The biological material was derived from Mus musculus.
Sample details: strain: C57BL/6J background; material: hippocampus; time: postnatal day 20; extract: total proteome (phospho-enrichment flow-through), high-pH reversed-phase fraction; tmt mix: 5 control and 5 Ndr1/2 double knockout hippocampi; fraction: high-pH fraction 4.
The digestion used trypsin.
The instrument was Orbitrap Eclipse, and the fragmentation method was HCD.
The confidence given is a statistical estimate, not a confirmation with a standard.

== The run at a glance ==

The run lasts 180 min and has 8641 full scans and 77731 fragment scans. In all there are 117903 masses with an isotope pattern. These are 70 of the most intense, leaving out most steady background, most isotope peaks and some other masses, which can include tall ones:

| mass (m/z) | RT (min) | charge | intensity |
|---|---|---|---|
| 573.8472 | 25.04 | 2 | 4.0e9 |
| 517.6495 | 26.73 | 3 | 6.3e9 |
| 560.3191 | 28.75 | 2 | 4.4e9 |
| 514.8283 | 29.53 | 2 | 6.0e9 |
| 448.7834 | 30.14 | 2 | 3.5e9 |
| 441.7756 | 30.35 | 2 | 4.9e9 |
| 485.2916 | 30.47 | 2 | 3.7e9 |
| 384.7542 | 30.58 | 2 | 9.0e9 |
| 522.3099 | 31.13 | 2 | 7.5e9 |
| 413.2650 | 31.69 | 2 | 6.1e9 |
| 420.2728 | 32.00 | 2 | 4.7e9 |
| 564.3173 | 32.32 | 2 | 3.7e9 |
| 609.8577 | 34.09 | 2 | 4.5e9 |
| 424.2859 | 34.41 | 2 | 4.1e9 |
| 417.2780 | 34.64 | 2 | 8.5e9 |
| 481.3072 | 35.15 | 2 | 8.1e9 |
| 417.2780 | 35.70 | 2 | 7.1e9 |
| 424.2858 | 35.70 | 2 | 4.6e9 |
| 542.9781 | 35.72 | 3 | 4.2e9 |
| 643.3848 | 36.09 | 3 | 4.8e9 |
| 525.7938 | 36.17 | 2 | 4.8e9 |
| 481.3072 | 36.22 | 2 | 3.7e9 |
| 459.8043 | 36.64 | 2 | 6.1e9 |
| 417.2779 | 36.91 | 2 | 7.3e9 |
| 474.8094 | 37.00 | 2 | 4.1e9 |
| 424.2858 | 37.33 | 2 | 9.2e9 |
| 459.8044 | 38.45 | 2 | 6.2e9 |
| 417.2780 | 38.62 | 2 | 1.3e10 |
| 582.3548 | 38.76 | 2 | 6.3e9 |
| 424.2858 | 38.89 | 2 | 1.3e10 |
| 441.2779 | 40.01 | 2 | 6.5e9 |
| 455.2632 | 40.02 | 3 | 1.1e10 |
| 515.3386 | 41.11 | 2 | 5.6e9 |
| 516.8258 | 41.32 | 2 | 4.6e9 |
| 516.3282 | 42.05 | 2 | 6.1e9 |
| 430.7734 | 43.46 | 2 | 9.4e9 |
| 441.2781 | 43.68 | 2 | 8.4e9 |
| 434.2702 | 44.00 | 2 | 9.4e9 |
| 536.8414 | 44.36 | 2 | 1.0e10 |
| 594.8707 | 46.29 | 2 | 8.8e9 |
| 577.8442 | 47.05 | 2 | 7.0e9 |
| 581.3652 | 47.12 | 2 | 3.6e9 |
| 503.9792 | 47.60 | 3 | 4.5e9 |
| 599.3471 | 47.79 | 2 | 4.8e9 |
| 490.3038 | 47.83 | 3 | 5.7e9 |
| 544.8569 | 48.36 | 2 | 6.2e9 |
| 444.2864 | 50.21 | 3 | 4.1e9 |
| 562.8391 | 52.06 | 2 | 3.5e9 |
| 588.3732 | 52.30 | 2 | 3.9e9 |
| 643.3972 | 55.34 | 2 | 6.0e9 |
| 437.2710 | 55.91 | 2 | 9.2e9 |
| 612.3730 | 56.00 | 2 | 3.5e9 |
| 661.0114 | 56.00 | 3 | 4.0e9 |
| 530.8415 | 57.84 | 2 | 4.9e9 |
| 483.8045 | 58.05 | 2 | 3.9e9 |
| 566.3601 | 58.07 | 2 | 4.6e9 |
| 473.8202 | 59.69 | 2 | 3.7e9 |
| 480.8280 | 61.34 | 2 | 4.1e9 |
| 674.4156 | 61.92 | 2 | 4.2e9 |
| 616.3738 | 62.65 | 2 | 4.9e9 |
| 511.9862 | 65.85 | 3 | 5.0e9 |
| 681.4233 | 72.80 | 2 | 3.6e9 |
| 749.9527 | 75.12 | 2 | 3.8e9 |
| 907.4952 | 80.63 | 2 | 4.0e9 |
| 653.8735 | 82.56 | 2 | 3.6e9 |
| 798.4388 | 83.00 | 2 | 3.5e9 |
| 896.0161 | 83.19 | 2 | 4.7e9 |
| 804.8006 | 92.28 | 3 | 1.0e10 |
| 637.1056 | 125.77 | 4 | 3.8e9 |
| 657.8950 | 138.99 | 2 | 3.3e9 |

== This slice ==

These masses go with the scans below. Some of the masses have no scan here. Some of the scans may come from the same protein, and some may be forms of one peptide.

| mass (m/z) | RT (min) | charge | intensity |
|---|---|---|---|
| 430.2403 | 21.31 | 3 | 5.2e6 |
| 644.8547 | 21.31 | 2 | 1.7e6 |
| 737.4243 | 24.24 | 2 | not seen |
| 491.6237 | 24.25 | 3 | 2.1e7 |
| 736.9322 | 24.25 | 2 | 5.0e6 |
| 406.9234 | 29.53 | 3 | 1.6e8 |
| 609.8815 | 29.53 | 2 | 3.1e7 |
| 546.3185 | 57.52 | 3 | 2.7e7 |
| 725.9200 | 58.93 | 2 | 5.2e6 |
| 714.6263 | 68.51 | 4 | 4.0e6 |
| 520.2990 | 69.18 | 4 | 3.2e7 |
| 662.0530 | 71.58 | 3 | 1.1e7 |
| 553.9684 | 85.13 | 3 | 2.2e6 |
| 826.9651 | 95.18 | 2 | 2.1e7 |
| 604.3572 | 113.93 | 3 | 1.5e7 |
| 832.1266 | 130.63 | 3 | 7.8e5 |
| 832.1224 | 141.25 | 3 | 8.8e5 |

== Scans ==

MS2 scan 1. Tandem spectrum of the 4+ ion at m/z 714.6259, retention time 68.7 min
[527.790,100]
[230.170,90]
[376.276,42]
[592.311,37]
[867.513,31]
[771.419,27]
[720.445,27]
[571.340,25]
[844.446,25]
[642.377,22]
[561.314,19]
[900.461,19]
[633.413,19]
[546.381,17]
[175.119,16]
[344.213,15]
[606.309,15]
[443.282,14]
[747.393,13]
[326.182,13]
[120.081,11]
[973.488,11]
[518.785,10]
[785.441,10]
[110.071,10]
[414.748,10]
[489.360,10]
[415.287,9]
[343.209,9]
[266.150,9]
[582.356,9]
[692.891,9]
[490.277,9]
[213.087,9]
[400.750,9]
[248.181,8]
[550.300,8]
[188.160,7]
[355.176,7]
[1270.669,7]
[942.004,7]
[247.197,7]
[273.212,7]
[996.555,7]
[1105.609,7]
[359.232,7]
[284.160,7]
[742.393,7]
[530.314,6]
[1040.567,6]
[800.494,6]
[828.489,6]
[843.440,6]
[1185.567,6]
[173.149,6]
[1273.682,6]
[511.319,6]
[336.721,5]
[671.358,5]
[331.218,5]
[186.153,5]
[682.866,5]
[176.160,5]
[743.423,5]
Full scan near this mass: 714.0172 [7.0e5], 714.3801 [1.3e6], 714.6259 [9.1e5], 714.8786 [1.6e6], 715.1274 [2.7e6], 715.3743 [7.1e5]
Ions assigned: y1 = 175.119; y3 = 343.209; y4 = 490.277; y5 = 561.314; y6 = 747.393; y7 = 844.446; y8 = 973.488; y10 = 1185.567; b6 = 828.489; b6²⁺ = 414.748; b8 = 1040.567; b11²⁺ = 785.441; b14²⁺ = 942.004; b15³⁺ = 671.358; y3-NH3 = 326.182; b3-NH3 = 511.319; b4-NH3 = 582.356; a6 = 800.494; internal PWA = 355.176; internal DGK[+229.1629] = 530.314; internal PDGK[+229.1629]D = 742.393; internal PDGK[+229.1629]DT = 843.440; imm(F) = 120.081; tag ion = 230.170
Hits:
#1 [+229.1629]-RAAATQPDGK[+229.1629]DTPDEPWAFPAR, probability 99%

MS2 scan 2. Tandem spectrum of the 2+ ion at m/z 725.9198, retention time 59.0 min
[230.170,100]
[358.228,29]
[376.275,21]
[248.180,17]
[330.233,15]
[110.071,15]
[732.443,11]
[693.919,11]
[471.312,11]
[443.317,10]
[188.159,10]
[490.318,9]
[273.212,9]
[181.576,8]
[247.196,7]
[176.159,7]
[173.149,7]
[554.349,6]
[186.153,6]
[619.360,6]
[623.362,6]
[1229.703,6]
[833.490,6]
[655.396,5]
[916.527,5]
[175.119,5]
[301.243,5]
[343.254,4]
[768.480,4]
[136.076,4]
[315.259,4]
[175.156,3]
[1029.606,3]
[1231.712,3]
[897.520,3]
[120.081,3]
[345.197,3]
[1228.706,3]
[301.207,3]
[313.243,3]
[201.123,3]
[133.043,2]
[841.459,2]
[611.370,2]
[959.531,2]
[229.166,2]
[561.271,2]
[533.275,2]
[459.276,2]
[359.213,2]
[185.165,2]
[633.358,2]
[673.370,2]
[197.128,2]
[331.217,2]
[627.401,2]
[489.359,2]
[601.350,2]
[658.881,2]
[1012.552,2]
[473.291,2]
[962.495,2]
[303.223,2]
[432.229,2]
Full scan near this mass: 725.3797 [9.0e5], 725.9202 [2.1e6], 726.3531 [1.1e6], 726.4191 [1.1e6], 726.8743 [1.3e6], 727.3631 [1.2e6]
Ions assigned: y1 = 376.275; y2 = 490.318; y3 = 619.360; y4 = 732.443; y5 = 833.490; b1 = 358.228; b2 = 471.312; y2-NH3 = 473.291; y3-H2O = 601.350; y6-CH4SO = 916.527; y7-CH4SO = 1029.606; b3-CH4SO = 554.349; b4-CH4SO = 655.396; b5-CH4SO = 768.480; b6-CH4SO = 897.520; a1 = 330.233; a2 = 443.317; precursor-CH4SO²⁺ = 693.919; tag ion = 230.170
Hits:
#1 [+229.1629]-QLM[+15.9949]TLENK[+229.1629], probability 99%

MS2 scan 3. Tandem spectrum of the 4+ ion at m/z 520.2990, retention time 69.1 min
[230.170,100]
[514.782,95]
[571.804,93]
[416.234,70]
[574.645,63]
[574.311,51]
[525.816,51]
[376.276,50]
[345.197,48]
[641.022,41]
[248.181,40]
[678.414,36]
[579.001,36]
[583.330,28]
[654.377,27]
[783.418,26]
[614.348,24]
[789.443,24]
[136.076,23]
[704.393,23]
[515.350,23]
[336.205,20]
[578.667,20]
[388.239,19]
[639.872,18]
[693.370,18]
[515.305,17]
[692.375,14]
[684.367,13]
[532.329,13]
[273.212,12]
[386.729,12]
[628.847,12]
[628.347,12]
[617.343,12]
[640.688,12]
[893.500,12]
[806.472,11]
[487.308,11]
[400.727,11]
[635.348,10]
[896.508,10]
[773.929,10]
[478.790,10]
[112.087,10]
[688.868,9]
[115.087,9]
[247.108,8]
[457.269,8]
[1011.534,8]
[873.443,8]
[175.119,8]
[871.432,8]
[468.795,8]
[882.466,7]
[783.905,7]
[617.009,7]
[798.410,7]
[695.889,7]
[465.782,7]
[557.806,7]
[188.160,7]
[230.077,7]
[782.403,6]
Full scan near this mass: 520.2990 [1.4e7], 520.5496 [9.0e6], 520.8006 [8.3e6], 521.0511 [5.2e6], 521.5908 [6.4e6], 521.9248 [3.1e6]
Ions assigned: y1 = 376.276; y5²⁺ = 468.795; y6²⁺ = 525.816; y7²⁺ = 583.330; y8²⁺ = 639.872; y9²⁺ = 704.393; y12³⁺ = 578.667; b1 = 345.197; b2 = 416.234; b3 = 515.305; b4²⁺ = 336.205; b5²⁺ = 400.727; b6²⁺ = 457.269; b7²⁺ = 514.782; b8²⁺ = 571.804; b9²⁺ = 628.347; b10²⁺ = 692.375; y2-NH3 = 515.350; y3-NH3 = 678.414; y4-NH3 = 806.472; y10-NH3²⁺ = 773.929; b4-NH3 = 654.377; b5-NH3 = 783.418; b6-NH3 = 896.508; b7-NH3 = 1011.534; a2 = 388.239; a3 = 487.308; internal DN = 230.077; imm(R-NH3) = 112.087; imm(Y) = 136.076; tag ion = 230.170; y12³⁺ isotope = 579.001; b9²⁺ isotope = 628.847
Hits:
#1 [+229.1629]-DAVRELDNLQYRK[+229.1629], probability 99%

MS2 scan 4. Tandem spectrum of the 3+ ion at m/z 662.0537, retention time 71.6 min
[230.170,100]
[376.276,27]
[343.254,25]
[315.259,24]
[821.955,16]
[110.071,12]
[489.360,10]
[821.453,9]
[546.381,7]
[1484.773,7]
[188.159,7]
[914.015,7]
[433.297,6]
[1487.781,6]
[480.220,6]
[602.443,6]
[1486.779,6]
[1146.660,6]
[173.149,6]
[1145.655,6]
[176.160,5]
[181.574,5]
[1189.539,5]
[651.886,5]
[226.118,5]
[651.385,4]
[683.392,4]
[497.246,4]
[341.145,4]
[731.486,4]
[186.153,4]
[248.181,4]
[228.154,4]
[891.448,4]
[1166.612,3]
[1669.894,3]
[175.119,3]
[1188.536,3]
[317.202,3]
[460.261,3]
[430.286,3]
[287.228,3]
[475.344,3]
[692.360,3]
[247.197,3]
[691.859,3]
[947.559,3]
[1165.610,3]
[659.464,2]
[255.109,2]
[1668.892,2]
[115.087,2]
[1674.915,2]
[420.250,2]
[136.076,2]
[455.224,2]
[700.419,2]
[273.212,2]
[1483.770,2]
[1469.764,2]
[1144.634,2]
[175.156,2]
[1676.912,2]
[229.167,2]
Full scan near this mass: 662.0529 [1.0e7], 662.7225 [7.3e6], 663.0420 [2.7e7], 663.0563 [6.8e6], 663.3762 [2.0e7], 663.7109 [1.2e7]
Ions assigned: y1 = 376.276; y2 = 489.360; y3 = 602.443; y4 = 731.486; y6 = 947.559; y8 = 1145.655; y9²⁺ = 651.385; y12²⁺ = 821.453; b1 = 343.254; b4 = 683.392; b5²⁺ = 420.250; b10²⁺ = 691.859; b6-NH3²⁺ = 460.261; a1 = 315.259; internal PQD = 341.145; internal PQDR = 497.246; tag ion = 230.170; y9²⁺ isotope = 651.886; b10²⁺ isotope = 692.360; y12²⁺ isotope = 821.955; y8 isotope = 1146.660
Hits:
#1 [+229.1629]-IPQDRPTSEELLK[+229.1629], probability 99%

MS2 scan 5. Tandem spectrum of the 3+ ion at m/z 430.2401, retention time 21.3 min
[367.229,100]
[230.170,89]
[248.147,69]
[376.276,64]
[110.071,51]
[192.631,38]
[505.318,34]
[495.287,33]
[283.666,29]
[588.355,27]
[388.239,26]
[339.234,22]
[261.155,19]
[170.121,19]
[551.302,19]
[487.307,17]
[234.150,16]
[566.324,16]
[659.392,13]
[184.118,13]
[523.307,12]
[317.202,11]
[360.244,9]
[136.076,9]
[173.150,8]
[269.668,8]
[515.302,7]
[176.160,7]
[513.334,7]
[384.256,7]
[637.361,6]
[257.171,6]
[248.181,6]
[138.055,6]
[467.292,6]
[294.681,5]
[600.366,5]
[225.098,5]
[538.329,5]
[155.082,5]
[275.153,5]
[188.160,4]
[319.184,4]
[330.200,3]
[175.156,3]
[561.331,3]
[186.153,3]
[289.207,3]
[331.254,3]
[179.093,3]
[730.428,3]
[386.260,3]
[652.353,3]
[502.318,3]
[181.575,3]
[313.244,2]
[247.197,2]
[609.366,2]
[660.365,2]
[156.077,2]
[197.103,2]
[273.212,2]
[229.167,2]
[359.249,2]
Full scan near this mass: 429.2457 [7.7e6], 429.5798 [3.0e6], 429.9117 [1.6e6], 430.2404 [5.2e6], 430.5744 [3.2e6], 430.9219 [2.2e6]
Ions assigned: y1 = 376.276; y2 = 505.318; y3 = 652.353; b1 = 367.229; b1²⁺ = 184.118; b2 = 495.287; b2²⁺ = 248.147; b3 = 566.324; b3²⁺ = 283.666; b4 = 637.361; b4²⁺ = 319.184; y1-NH3 = 359.249; y2-H2O = 487.307; y3-CH4SO = 588.355; y4-CH4SO = 659.392; y5-CH4SO = 730.428; b3-NH3²⁺ = 275.153; a1 = 339.234; a2 = 467.292; a3 = 538.329; a4 = 609.366; imm(H) = 110.071; tag ion = 230.170
Hits:
#1 [+229.1629]-HQAAM[+15.9949]EK[+229.1629], probability 99%

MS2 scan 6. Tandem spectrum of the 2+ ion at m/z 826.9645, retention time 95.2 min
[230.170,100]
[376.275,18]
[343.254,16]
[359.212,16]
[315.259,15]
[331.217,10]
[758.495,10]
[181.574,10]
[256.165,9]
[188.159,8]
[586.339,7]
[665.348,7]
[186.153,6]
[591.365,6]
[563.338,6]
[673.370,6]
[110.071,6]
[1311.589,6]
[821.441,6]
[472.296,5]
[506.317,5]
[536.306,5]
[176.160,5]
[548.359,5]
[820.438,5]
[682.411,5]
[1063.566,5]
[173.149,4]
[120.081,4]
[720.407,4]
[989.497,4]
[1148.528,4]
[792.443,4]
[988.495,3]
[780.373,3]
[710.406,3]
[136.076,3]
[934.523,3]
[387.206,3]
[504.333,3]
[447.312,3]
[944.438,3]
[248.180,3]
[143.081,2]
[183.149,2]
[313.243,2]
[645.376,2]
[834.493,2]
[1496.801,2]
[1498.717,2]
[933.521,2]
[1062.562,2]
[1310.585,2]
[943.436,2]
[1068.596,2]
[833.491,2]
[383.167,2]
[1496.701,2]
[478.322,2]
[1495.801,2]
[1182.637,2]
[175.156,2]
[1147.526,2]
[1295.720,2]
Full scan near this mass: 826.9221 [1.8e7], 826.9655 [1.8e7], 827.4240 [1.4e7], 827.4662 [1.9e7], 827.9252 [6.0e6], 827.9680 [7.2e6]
Ions assigned: y1 = 376.275; y2 = 504.333; y3 = 591.365; y4 = 720.407; y5 = 833.491; b1 = 359.212; b2 = 472.296; b3 = 586.339; b4 = 673.370; b5 = 820.438; b6 = 933.521; b7 = 1062.562; a1 = 331.217; a4 = 645.376; a5 = 792.443; imm(F) = 120.081; tag ion = 230.170
Hits:
#1 [+229.1629]-ELNSFLESQK[+229.1629], probability 99%
Probably co-isolated: [+229.1629]-IYGFYDEC[+57.0215]K[+229.1629] (2+, m/z 826.92): b2 = 506.317; y2 = 536.306; b3 = 563.338; y3 = 665.348; b4 = 710.406; y4 = 780.373; y5 = 943.436; b6 = 988.495; y7 = 1147.526; y8 = 1310.585

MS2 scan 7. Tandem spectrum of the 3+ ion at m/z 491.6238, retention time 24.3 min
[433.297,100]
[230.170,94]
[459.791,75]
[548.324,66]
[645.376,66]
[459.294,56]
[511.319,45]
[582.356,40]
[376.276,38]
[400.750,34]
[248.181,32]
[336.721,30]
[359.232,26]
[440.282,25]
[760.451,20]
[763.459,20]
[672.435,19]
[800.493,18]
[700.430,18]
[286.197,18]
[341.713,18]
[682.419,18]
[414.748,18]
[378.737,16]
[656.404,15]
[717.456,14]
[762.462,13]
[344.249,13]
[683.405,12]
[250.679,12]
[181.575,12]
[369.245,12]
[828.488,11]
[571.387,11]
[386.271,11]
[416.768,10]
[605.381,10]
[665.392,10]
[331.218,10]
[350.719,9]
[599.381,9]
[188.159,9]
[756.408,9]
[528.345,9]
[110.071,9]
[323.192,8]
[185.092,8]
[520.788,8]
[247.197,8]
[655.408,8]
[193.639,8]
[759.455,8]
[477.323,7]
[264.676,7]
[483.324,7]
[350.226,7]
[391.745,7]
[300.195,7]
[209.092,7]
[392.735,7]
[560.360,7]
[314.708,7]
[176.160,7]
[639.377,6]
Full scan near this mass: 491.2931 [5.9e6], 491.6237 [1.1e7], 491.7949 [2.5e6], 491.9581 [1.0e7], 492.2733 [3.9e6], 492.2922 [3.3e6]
Ions assigned: y1 = 376.276; y2 = 433.297; y3 = 548.324; y4 = 645.376; y4²⁺ = 323.192; b1 = 386.271; b1²⁺ = 193.639; b3 = 528.345; b3²⁺ = 264.676; b4 = 599.381; b4²⁺ = 300.195; b5 = 700.430; b5²⁺ = 350.719; b6 = 828.488; b6²⁺ = 414.748; b8²⁺ = 520.788; y5-NH3 = 756.408; b2-NH3 = 440.282; b3-NH3 = 511.319; b4-NH3 = 582.356; b5-H2O = 682.419; b5-NH3 = 683.405; b5-H2O²⁺ = 341.713; a4 = 571.387; a5 = 672.435; a6 = 800.493; tag ion = 230.170
Hits:
#1 [+229.1629]-RAAATQPDGK[+229.1629], probability 99%

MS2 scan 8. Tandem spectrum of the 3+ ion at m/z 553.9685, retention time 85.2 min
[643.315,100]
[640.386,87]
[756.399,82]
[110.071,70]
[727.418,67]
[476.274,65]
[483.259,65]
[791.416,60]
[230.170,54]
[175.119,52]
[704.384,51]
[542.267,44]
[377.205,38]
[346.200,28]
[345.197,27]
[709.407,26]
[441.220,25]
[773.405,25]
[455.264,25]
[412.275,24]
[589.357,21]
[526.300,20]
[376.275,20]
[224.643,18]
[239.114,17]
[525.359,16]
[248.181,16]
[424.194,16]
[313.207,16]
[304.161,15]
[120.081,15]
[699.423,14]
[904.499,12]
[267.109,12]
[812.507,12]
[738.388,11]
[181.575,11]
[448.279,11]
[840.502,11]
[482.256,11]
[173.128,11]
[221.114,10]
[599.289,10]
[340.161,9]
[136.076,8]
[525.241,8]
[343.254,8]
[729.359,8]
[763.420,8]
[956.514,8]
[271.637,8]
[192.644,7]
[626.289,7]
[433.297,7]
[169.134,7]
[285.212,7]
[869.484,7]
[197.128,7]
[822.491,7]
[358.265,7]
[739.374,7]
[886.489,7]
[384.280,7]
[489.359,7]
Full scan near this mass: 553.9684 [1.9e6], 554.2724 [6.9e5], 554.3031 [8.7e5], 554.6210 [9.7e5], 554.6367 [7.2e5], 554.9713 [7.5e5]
Ions assigned: y1 = 175.119; y2 = 304.161; y3 = 441.220; y3²⁺ = 221.114; y4 = 542.267; y4²⁺ = 271.637; y5 = 643.315; y6 = 756.399; y7 = 869.484; y8 = 956.514; b1 = 377.205; b2 = 476.274; b3 = 589.357; b4 = 704.384; b5 = 791.416; b6 = 904.499; y3-NH3 = 424.194; y4-NH3 = 525.241; y5-NH3 = 626.289; y6-H2O = 738.388; y6-NH3 = 739.374; b2-CH4SO = 412.275; b3-CH4SO = 525.359; b4-CH4SO = 640.386; b5-CH4SO = 727.418; b5-H2O = 773.405; b6-CH4SO = 840.502; b6-H2O = 886.489; a2 = 448.279; a5 = 763.420; internal TH = 239.114; internal HE = 267.109; internal TTH = 340.161; imm(H) = 110.071; tag ion = 230.170
Hits:
#1 [+229.1629]-M[+15.9949]VLDSILTTHER, probability 99%

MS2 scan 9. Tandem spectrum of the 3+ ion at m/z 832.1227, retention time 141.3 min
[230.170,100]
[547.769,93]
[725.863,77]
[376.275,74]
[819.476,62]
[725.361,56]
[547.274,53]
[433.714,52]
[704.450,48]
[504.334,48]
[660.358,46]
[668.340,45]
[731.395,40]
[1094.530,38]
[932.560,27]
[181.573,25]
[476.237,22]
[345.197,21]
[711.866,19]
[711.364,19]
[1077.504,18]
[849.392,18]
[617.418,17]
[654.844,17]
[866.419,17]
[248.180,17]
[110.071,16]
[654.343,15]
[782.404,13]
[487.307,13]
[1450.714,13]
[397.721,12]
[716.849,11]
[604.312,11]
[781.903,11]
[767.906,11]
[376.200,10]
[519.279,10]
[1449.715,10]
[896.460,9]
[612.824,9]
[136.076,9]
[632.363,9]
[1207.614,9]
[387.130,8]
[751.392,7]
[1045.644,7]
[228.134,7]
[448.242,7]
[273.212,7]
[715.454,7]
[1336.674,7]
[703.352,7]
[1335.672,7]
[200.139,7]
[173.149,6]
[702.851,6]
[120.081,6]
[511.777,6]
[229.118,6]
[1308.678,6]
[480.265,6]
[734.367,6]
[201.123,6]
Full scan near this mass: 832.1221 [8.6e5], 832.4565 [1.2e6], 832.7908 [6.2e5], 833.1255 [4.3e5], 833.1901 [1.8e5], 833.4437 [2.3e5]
Ions assigned: y1 = 376.275; y2 = 504.334; y3 = 617.418; y4 = 704.450; y5 = 819.476; y6 = 932.560; y7 = 1045.644; b2 = 480.265; b4 = 751.392; b4²⁺ = 376.200; b5 = 866.419; b5²⁺ = 433.714; b7 = 1094.530; b7²⁺ = 547.769; b8 = 1207.614; b8²⁺ = 604.312; b9 = 1335.672; b9²⁺ = 668.340; b10 = 1449.715; b10²⁺ = 725.361; b11²⁺ = 781.903; y2-NH3 = 487.307; b4-NH3 = 734.367; b5-NH3 = 849.392; b7-NH3 = 1077.504; b10-NH3²⁺ = 716.849; internal NL-CO = 200.139; internal SL = 201.123; internal NL = 228.134; internal DI = 229.118; imm(Y) = 136.076; tag ion = 230.170; b10²⁺ isotope = 725.863; b11²⁺ isotope = 782.404; b9 isotope = 1336.674; b10 isotope = 1450.714
Hits:
#1 [+229.1629]-SYRDDIDLQNLIDSLQK[+229.1629], probability 99%

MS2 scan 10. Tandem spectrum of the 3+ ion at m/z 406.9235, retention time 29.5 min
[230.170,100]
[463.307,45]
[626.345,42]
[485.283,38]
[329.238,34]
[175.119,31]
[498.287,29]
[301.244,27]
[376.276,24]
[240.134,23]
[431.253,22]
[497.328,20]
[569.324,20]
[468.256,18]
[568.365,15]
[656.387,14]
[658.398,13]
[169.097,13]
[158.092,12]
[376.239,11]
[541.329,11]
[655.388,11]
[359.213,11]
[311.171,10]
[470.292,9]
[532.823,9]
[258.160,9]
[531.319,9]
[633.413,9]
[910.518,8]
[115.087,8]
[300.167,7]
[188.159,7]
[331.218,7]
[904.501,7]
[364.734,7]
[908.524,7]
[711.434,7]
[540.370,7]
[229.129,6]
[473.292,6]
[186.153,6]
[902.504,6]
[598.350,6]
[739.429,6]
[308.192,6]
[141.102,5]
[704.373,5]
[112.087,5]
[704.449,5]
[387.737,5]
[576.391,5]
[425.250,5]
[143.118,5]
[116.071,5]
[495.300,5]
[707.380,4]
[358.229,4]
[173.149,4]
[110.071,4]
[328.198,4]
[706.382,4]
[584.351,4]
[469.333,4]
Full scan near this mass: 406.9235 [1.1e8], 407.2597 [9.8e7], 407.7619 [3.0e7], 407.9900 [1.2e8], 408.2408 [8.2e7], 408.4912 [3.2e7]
Ions assigned: y1 = 376.276; y2 = 463.307; y3 = 576.391; y4 = 633.413; y5 = 704.449; b1 = 359.213; b2²⁺ = 258.160; b2-NH3 = 498.287; b3-NH3 = 569.324; b4-NH3 = 626.345; b5-NH3 = 739.429; a1 = 331.218; imm(R-NH3) = 112.087; tag ion = 230.170
Hits:
#1 [+229.1629]-ERAGLSK[+229.1629], probability 99%

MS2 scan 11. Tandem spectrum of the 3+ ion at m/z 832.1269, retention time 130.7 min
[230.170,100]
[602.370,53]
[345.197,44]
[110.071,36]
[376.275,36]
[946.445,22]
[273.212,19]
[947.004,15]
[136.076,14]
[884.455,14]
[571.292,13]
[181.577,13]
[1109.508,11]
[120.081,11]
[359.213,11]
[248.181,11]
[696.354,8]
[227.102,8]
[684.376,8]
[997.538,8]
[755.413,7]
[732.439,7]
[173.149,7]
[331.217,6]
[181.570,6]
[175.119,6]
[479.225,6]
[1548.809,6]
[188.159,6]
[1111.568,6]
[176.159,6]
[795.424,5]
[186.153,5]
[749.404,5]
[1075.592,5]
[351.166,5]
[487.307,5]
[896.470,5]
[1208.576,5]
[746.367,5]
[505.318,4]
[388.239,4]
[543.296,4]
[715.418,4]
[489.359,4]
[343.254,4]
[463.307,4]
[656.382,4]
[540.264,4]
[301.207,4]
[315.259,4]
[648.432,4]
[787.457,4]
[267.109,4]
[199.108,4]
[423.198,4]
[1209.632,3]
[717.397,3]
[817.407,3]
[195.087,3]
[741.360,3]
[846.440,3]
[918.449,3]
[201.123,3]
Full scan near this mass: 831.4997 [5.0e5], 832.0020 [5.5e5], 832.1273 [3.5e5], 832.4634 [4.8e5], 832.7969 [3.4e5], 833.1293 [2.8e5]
Ions assigned: y1 = 376.275; y2 = 505.318; y3 = 602.370; y4 = 717.397; y5 = 846.440; y14²⁺ = 1075.592; b1 = 345.197; b3 = 571.292; b4 = 684.376; b5 = 755.413; b6 = 884.455; b7 = 997.538; b12²⁺ = 947.004; y2-H2O = 487.307; a3 = 543.296; a4 = 656.382; internal PEIAE = 540.264; internal FK[+229.1629]ED = 749.404; imm(F) = 120.081; tag ion = 230.170
Hits:
#1 [+229.1629]-DPEIAELFFK[+229.1629]EDPEK[+229.1629], probability 99%

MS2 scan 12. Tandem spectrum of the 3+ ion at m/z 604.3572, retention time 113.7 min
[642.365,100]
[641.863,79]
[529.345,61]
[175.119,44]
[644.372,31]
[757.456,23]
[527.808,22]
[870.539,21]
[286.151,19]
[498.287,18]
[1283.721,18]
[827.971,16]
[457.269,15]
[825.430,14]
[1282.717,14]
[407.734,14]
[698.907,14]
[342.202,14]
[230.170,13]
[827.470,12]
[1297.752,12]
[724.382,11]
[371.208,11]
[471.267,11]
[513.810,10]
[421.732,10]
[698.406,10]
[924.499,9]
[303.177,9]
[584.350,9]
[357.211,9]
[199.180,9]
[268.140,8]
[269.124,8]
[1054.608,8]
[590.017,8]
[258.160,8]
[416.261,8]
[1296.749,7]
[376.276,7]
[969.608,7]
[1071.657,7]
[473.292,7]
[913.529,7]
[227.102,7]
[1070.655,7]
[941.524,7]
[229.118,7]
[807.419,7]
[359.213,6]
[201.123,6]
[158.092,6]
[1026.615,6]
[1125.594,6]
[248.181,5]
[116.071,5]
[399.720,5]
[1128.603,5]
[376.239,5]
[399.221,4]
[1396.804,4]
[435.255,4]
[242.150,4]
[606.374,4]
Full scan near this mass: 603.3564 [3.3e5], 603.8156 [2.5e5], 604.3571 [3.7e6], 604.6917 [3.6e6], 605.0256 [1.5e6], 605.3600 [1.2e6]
Ions assigned: y1 = 175.119; y2 = 303.177; y3 = 416.261; y4 = 529.345; y5 = 644.372; y6 = 757.456; y7 = 870.539; y8 = 969.608; y9 = 1070.655; y11 = 1296.749; b1 = 359.213; b2²⁺ = 258.160; b4²⁺ = 371.208; b5²⁺ = 421.732; b6 = 941.524; b6²⁺ = 471.267; b7 = 1054.608; b7²⁺ = 527.808; b8²⁺ = 584.350; b9 = 1282.717; b9²⁺ = 641.863; b10²⁺ = 698.406; y1-NH3 = 158.092; y2-NH3 = 286.151; b2-NH3 = 498.287; b4-NH3 = 724.382; b5-NH3 = 825.430; b6-NH3 = 924.499; a6 = 913.529; a7 = 1026.615; internal TV = 201.123; internal PE = 227.102; internal ID = 229.118; internal IQ = 242.150; internal LID = 342.202; tag ion = 230.170; b9²⁺ isotope = 642.365; b10²⁺ isotope = 698.907; y9 isotope = 1071.657; b9 isotope = 1283.721
Hits:
#1 [+229.1629]-ERPETVLIDLIQR, probability 99%

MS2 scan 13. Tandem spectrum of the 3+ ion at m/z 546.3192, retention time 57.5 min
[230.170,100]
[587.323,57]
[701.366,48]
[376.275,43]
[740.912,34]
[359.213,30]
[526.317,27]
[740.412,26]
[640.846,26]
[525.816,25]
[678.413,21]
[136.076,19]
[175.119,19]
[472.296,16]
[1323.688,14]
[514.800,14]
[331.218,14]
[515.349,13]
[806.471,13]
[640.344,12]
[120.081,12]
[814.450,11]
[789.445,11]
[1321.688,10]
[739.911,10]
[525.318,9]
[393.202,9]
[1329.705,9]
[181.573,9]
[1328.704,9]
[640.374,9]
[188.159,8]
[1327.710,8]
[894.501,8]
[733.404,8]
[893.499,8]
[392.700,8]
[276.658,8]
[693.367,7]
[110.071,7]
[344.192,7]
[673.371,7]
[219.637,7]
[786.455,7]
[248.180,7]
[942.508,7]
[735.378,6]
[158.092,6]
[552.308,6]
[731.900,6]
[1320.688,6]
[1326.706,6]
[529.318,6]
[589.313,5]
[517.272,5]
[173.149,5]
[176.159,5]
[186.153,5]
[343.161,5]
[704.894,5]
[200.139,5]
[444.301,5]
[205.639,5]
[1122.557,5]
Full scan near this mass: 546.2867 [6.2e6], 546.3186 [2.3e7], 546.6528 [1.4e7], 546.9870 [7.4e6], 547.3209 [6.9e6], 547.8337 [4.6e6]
Ions assigned: y1 = 376.275; y6²⁺ = 525.816; b1 = 359.213; b2 = 472.296; b3 = 587.323; b4 = 701.366; b5 = 814.450; b6 = 942.508; y2-NH3 = 515.349; y3-NH3 = 678.413; y4-NH3 = 806.471; a1 = 331.218; a2 = 444.301; a4 = 673.371; a5 = 786.455; internal LDN = 343.161; imm(Y) = 136.076; tag ion = 230.170; y6²⁺ isotope = 526.317
Hits:
#1 [+229.1629]-ELDNLQYRK[+229.1629], probability 99%

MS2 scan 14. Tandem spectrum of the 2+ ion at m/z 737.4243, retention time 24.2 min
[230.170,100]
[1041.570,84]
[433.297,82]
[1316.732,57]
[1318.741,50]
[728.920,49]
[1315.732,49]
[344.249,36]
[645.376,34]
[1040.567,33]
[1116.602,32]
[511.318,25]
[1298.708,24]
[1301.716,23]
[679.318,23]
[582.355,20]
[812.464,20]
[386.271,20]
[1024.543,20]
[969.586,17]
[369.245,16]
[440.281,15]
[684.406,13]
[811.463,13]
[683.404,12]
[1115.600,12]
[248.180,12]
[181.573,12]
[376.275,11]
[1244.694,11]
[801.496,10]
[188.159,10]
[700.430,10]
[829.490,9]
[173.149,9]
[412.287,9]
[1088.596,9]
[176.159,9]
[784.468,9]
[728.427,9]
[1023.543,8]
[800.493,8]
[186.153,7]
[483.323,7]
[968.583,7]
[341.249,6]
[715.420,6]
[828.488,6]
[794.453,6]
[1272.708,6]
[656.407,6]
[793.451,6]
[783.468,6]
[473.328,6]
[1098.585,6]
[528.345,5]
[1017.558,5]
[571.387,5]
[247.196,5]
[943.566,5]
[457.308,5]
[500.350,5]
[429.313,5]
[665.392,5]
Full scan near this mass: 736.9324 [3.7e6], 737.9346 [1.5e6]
Relative to scan 7, this peptide measures about 0.98 Da heavier. Shared peaks include that scan's b1, b3, b5, y1, y2 and y4.
Ions assigned: y1 = 376.275; y2 = 433.297; y4 = 645.376; b1 = 386.271; b2 = 457.308; b3 = 528.345; b5 = 700.430; b2-NH3 = 440.281; b3-NH3 = 511.318; b4-NH3 = 582.355; b5-NH3 = 683.404; b6-H2O = 811.463; b8-H2O = 1023.543; a2 = 429.313; a3 = 500.350; tag ion = 230.170
Hits:
#1 [+229.1629]-RAAATQ[+0.9840]PDGK[+229.1629], probability 98%

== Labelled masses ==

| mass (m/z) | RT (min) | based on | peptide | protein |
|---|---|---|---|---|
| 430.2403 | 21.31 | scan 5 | [+229.1629]-HQAAM[+15.9949]EK[+229.1629] | Taok1 |
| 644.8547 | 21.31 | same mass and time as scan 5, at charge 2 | [+229.1629]-HQAAM[+15.9949]EK[+229.1629] | Taok1 |
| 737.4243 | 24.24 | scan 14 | [+229.1629]-RAAATQ[+0.9840]PDGK[+229.1629] | Snd1 |
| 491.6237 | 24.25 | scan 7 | [+229.1629]-RAAATQPDGK[+229.1629] | Snd1 |
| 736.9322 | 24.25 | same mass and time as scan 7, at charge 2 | [+229.1629]-RAAATQPDGK[+229.1629] | Snd1 |
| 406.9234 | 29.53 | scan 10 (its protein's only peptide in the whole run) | [+229.1629]-ERAGLSK[+229.1629] | Tomm20 (rests on one peptide) |
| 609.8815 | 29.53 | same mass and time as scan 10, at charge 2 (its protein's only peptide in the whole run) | [+229.1629]-ERAGLSK[+229.1629] | Tomm20 (rests on one peptide) |
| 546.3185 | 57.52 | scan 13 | [+229.1629]-ELDNLQYRK[+229.1629] | Taok1 (or a close relative) |
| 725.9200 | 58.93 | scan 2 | [+229.1629]-QLM[+15.9949]TLENK[+229.1629] | Taok1 |
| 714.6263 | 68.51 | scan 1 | [+229.1629]-RAAATQPDGK[+229.1629]DTPDEPWAFPAR | Snd1 |
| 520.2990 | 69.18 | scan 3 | [+229.1629]-DAVRELDNLQYRK[+229.1629] | Taok1 (or a close relative) |
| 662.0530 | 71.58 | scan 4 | [+229.1629]-IPQDRPTSEELLK[+229.1629] | Taok1 |
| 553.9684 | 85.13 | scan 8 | [+229.1629]-M[+15.9949]VLDSILTTHER | Mrpl48 |
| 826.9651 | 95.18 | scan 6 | [+229.1629]-ELNSFLESQK[+229.1629] | Taok1 |
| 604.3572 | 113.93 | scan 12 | [+229.1629]-ERPETVLIDLIQR | Taok1 |
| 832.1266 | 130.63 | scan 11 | [+229.1629]-DPEIAELFFK[+229.1629]EDPEK[+229.1629] | Taok1 |
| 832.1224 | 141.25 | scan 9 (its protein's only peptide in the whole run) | [+229.1629]-SYRDDIDLQNLIDSLQK[+229.1629] | Tspan14 (rests on one peptide) |

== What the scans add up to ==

- Scans 1, 7 and 14: 2 peptides of Staphylococcal nuclease domain-containing protein 1 (Snd1, Q78PY7). These scans cover residues 62-83 of its 910 residues.
- Scans 2, 3, 4, 5, 6, 11, 12 and 13: 8 peptides of Serine/threonine-protein kinase TAO1 (Taok1, Q5F2E8). These scans cover residues 12-26, 265-277, 284-296, 299-311, 477-484, 518-524 and 547-556 of its 1001 residues. 2 of the peptides could also come from a close relative.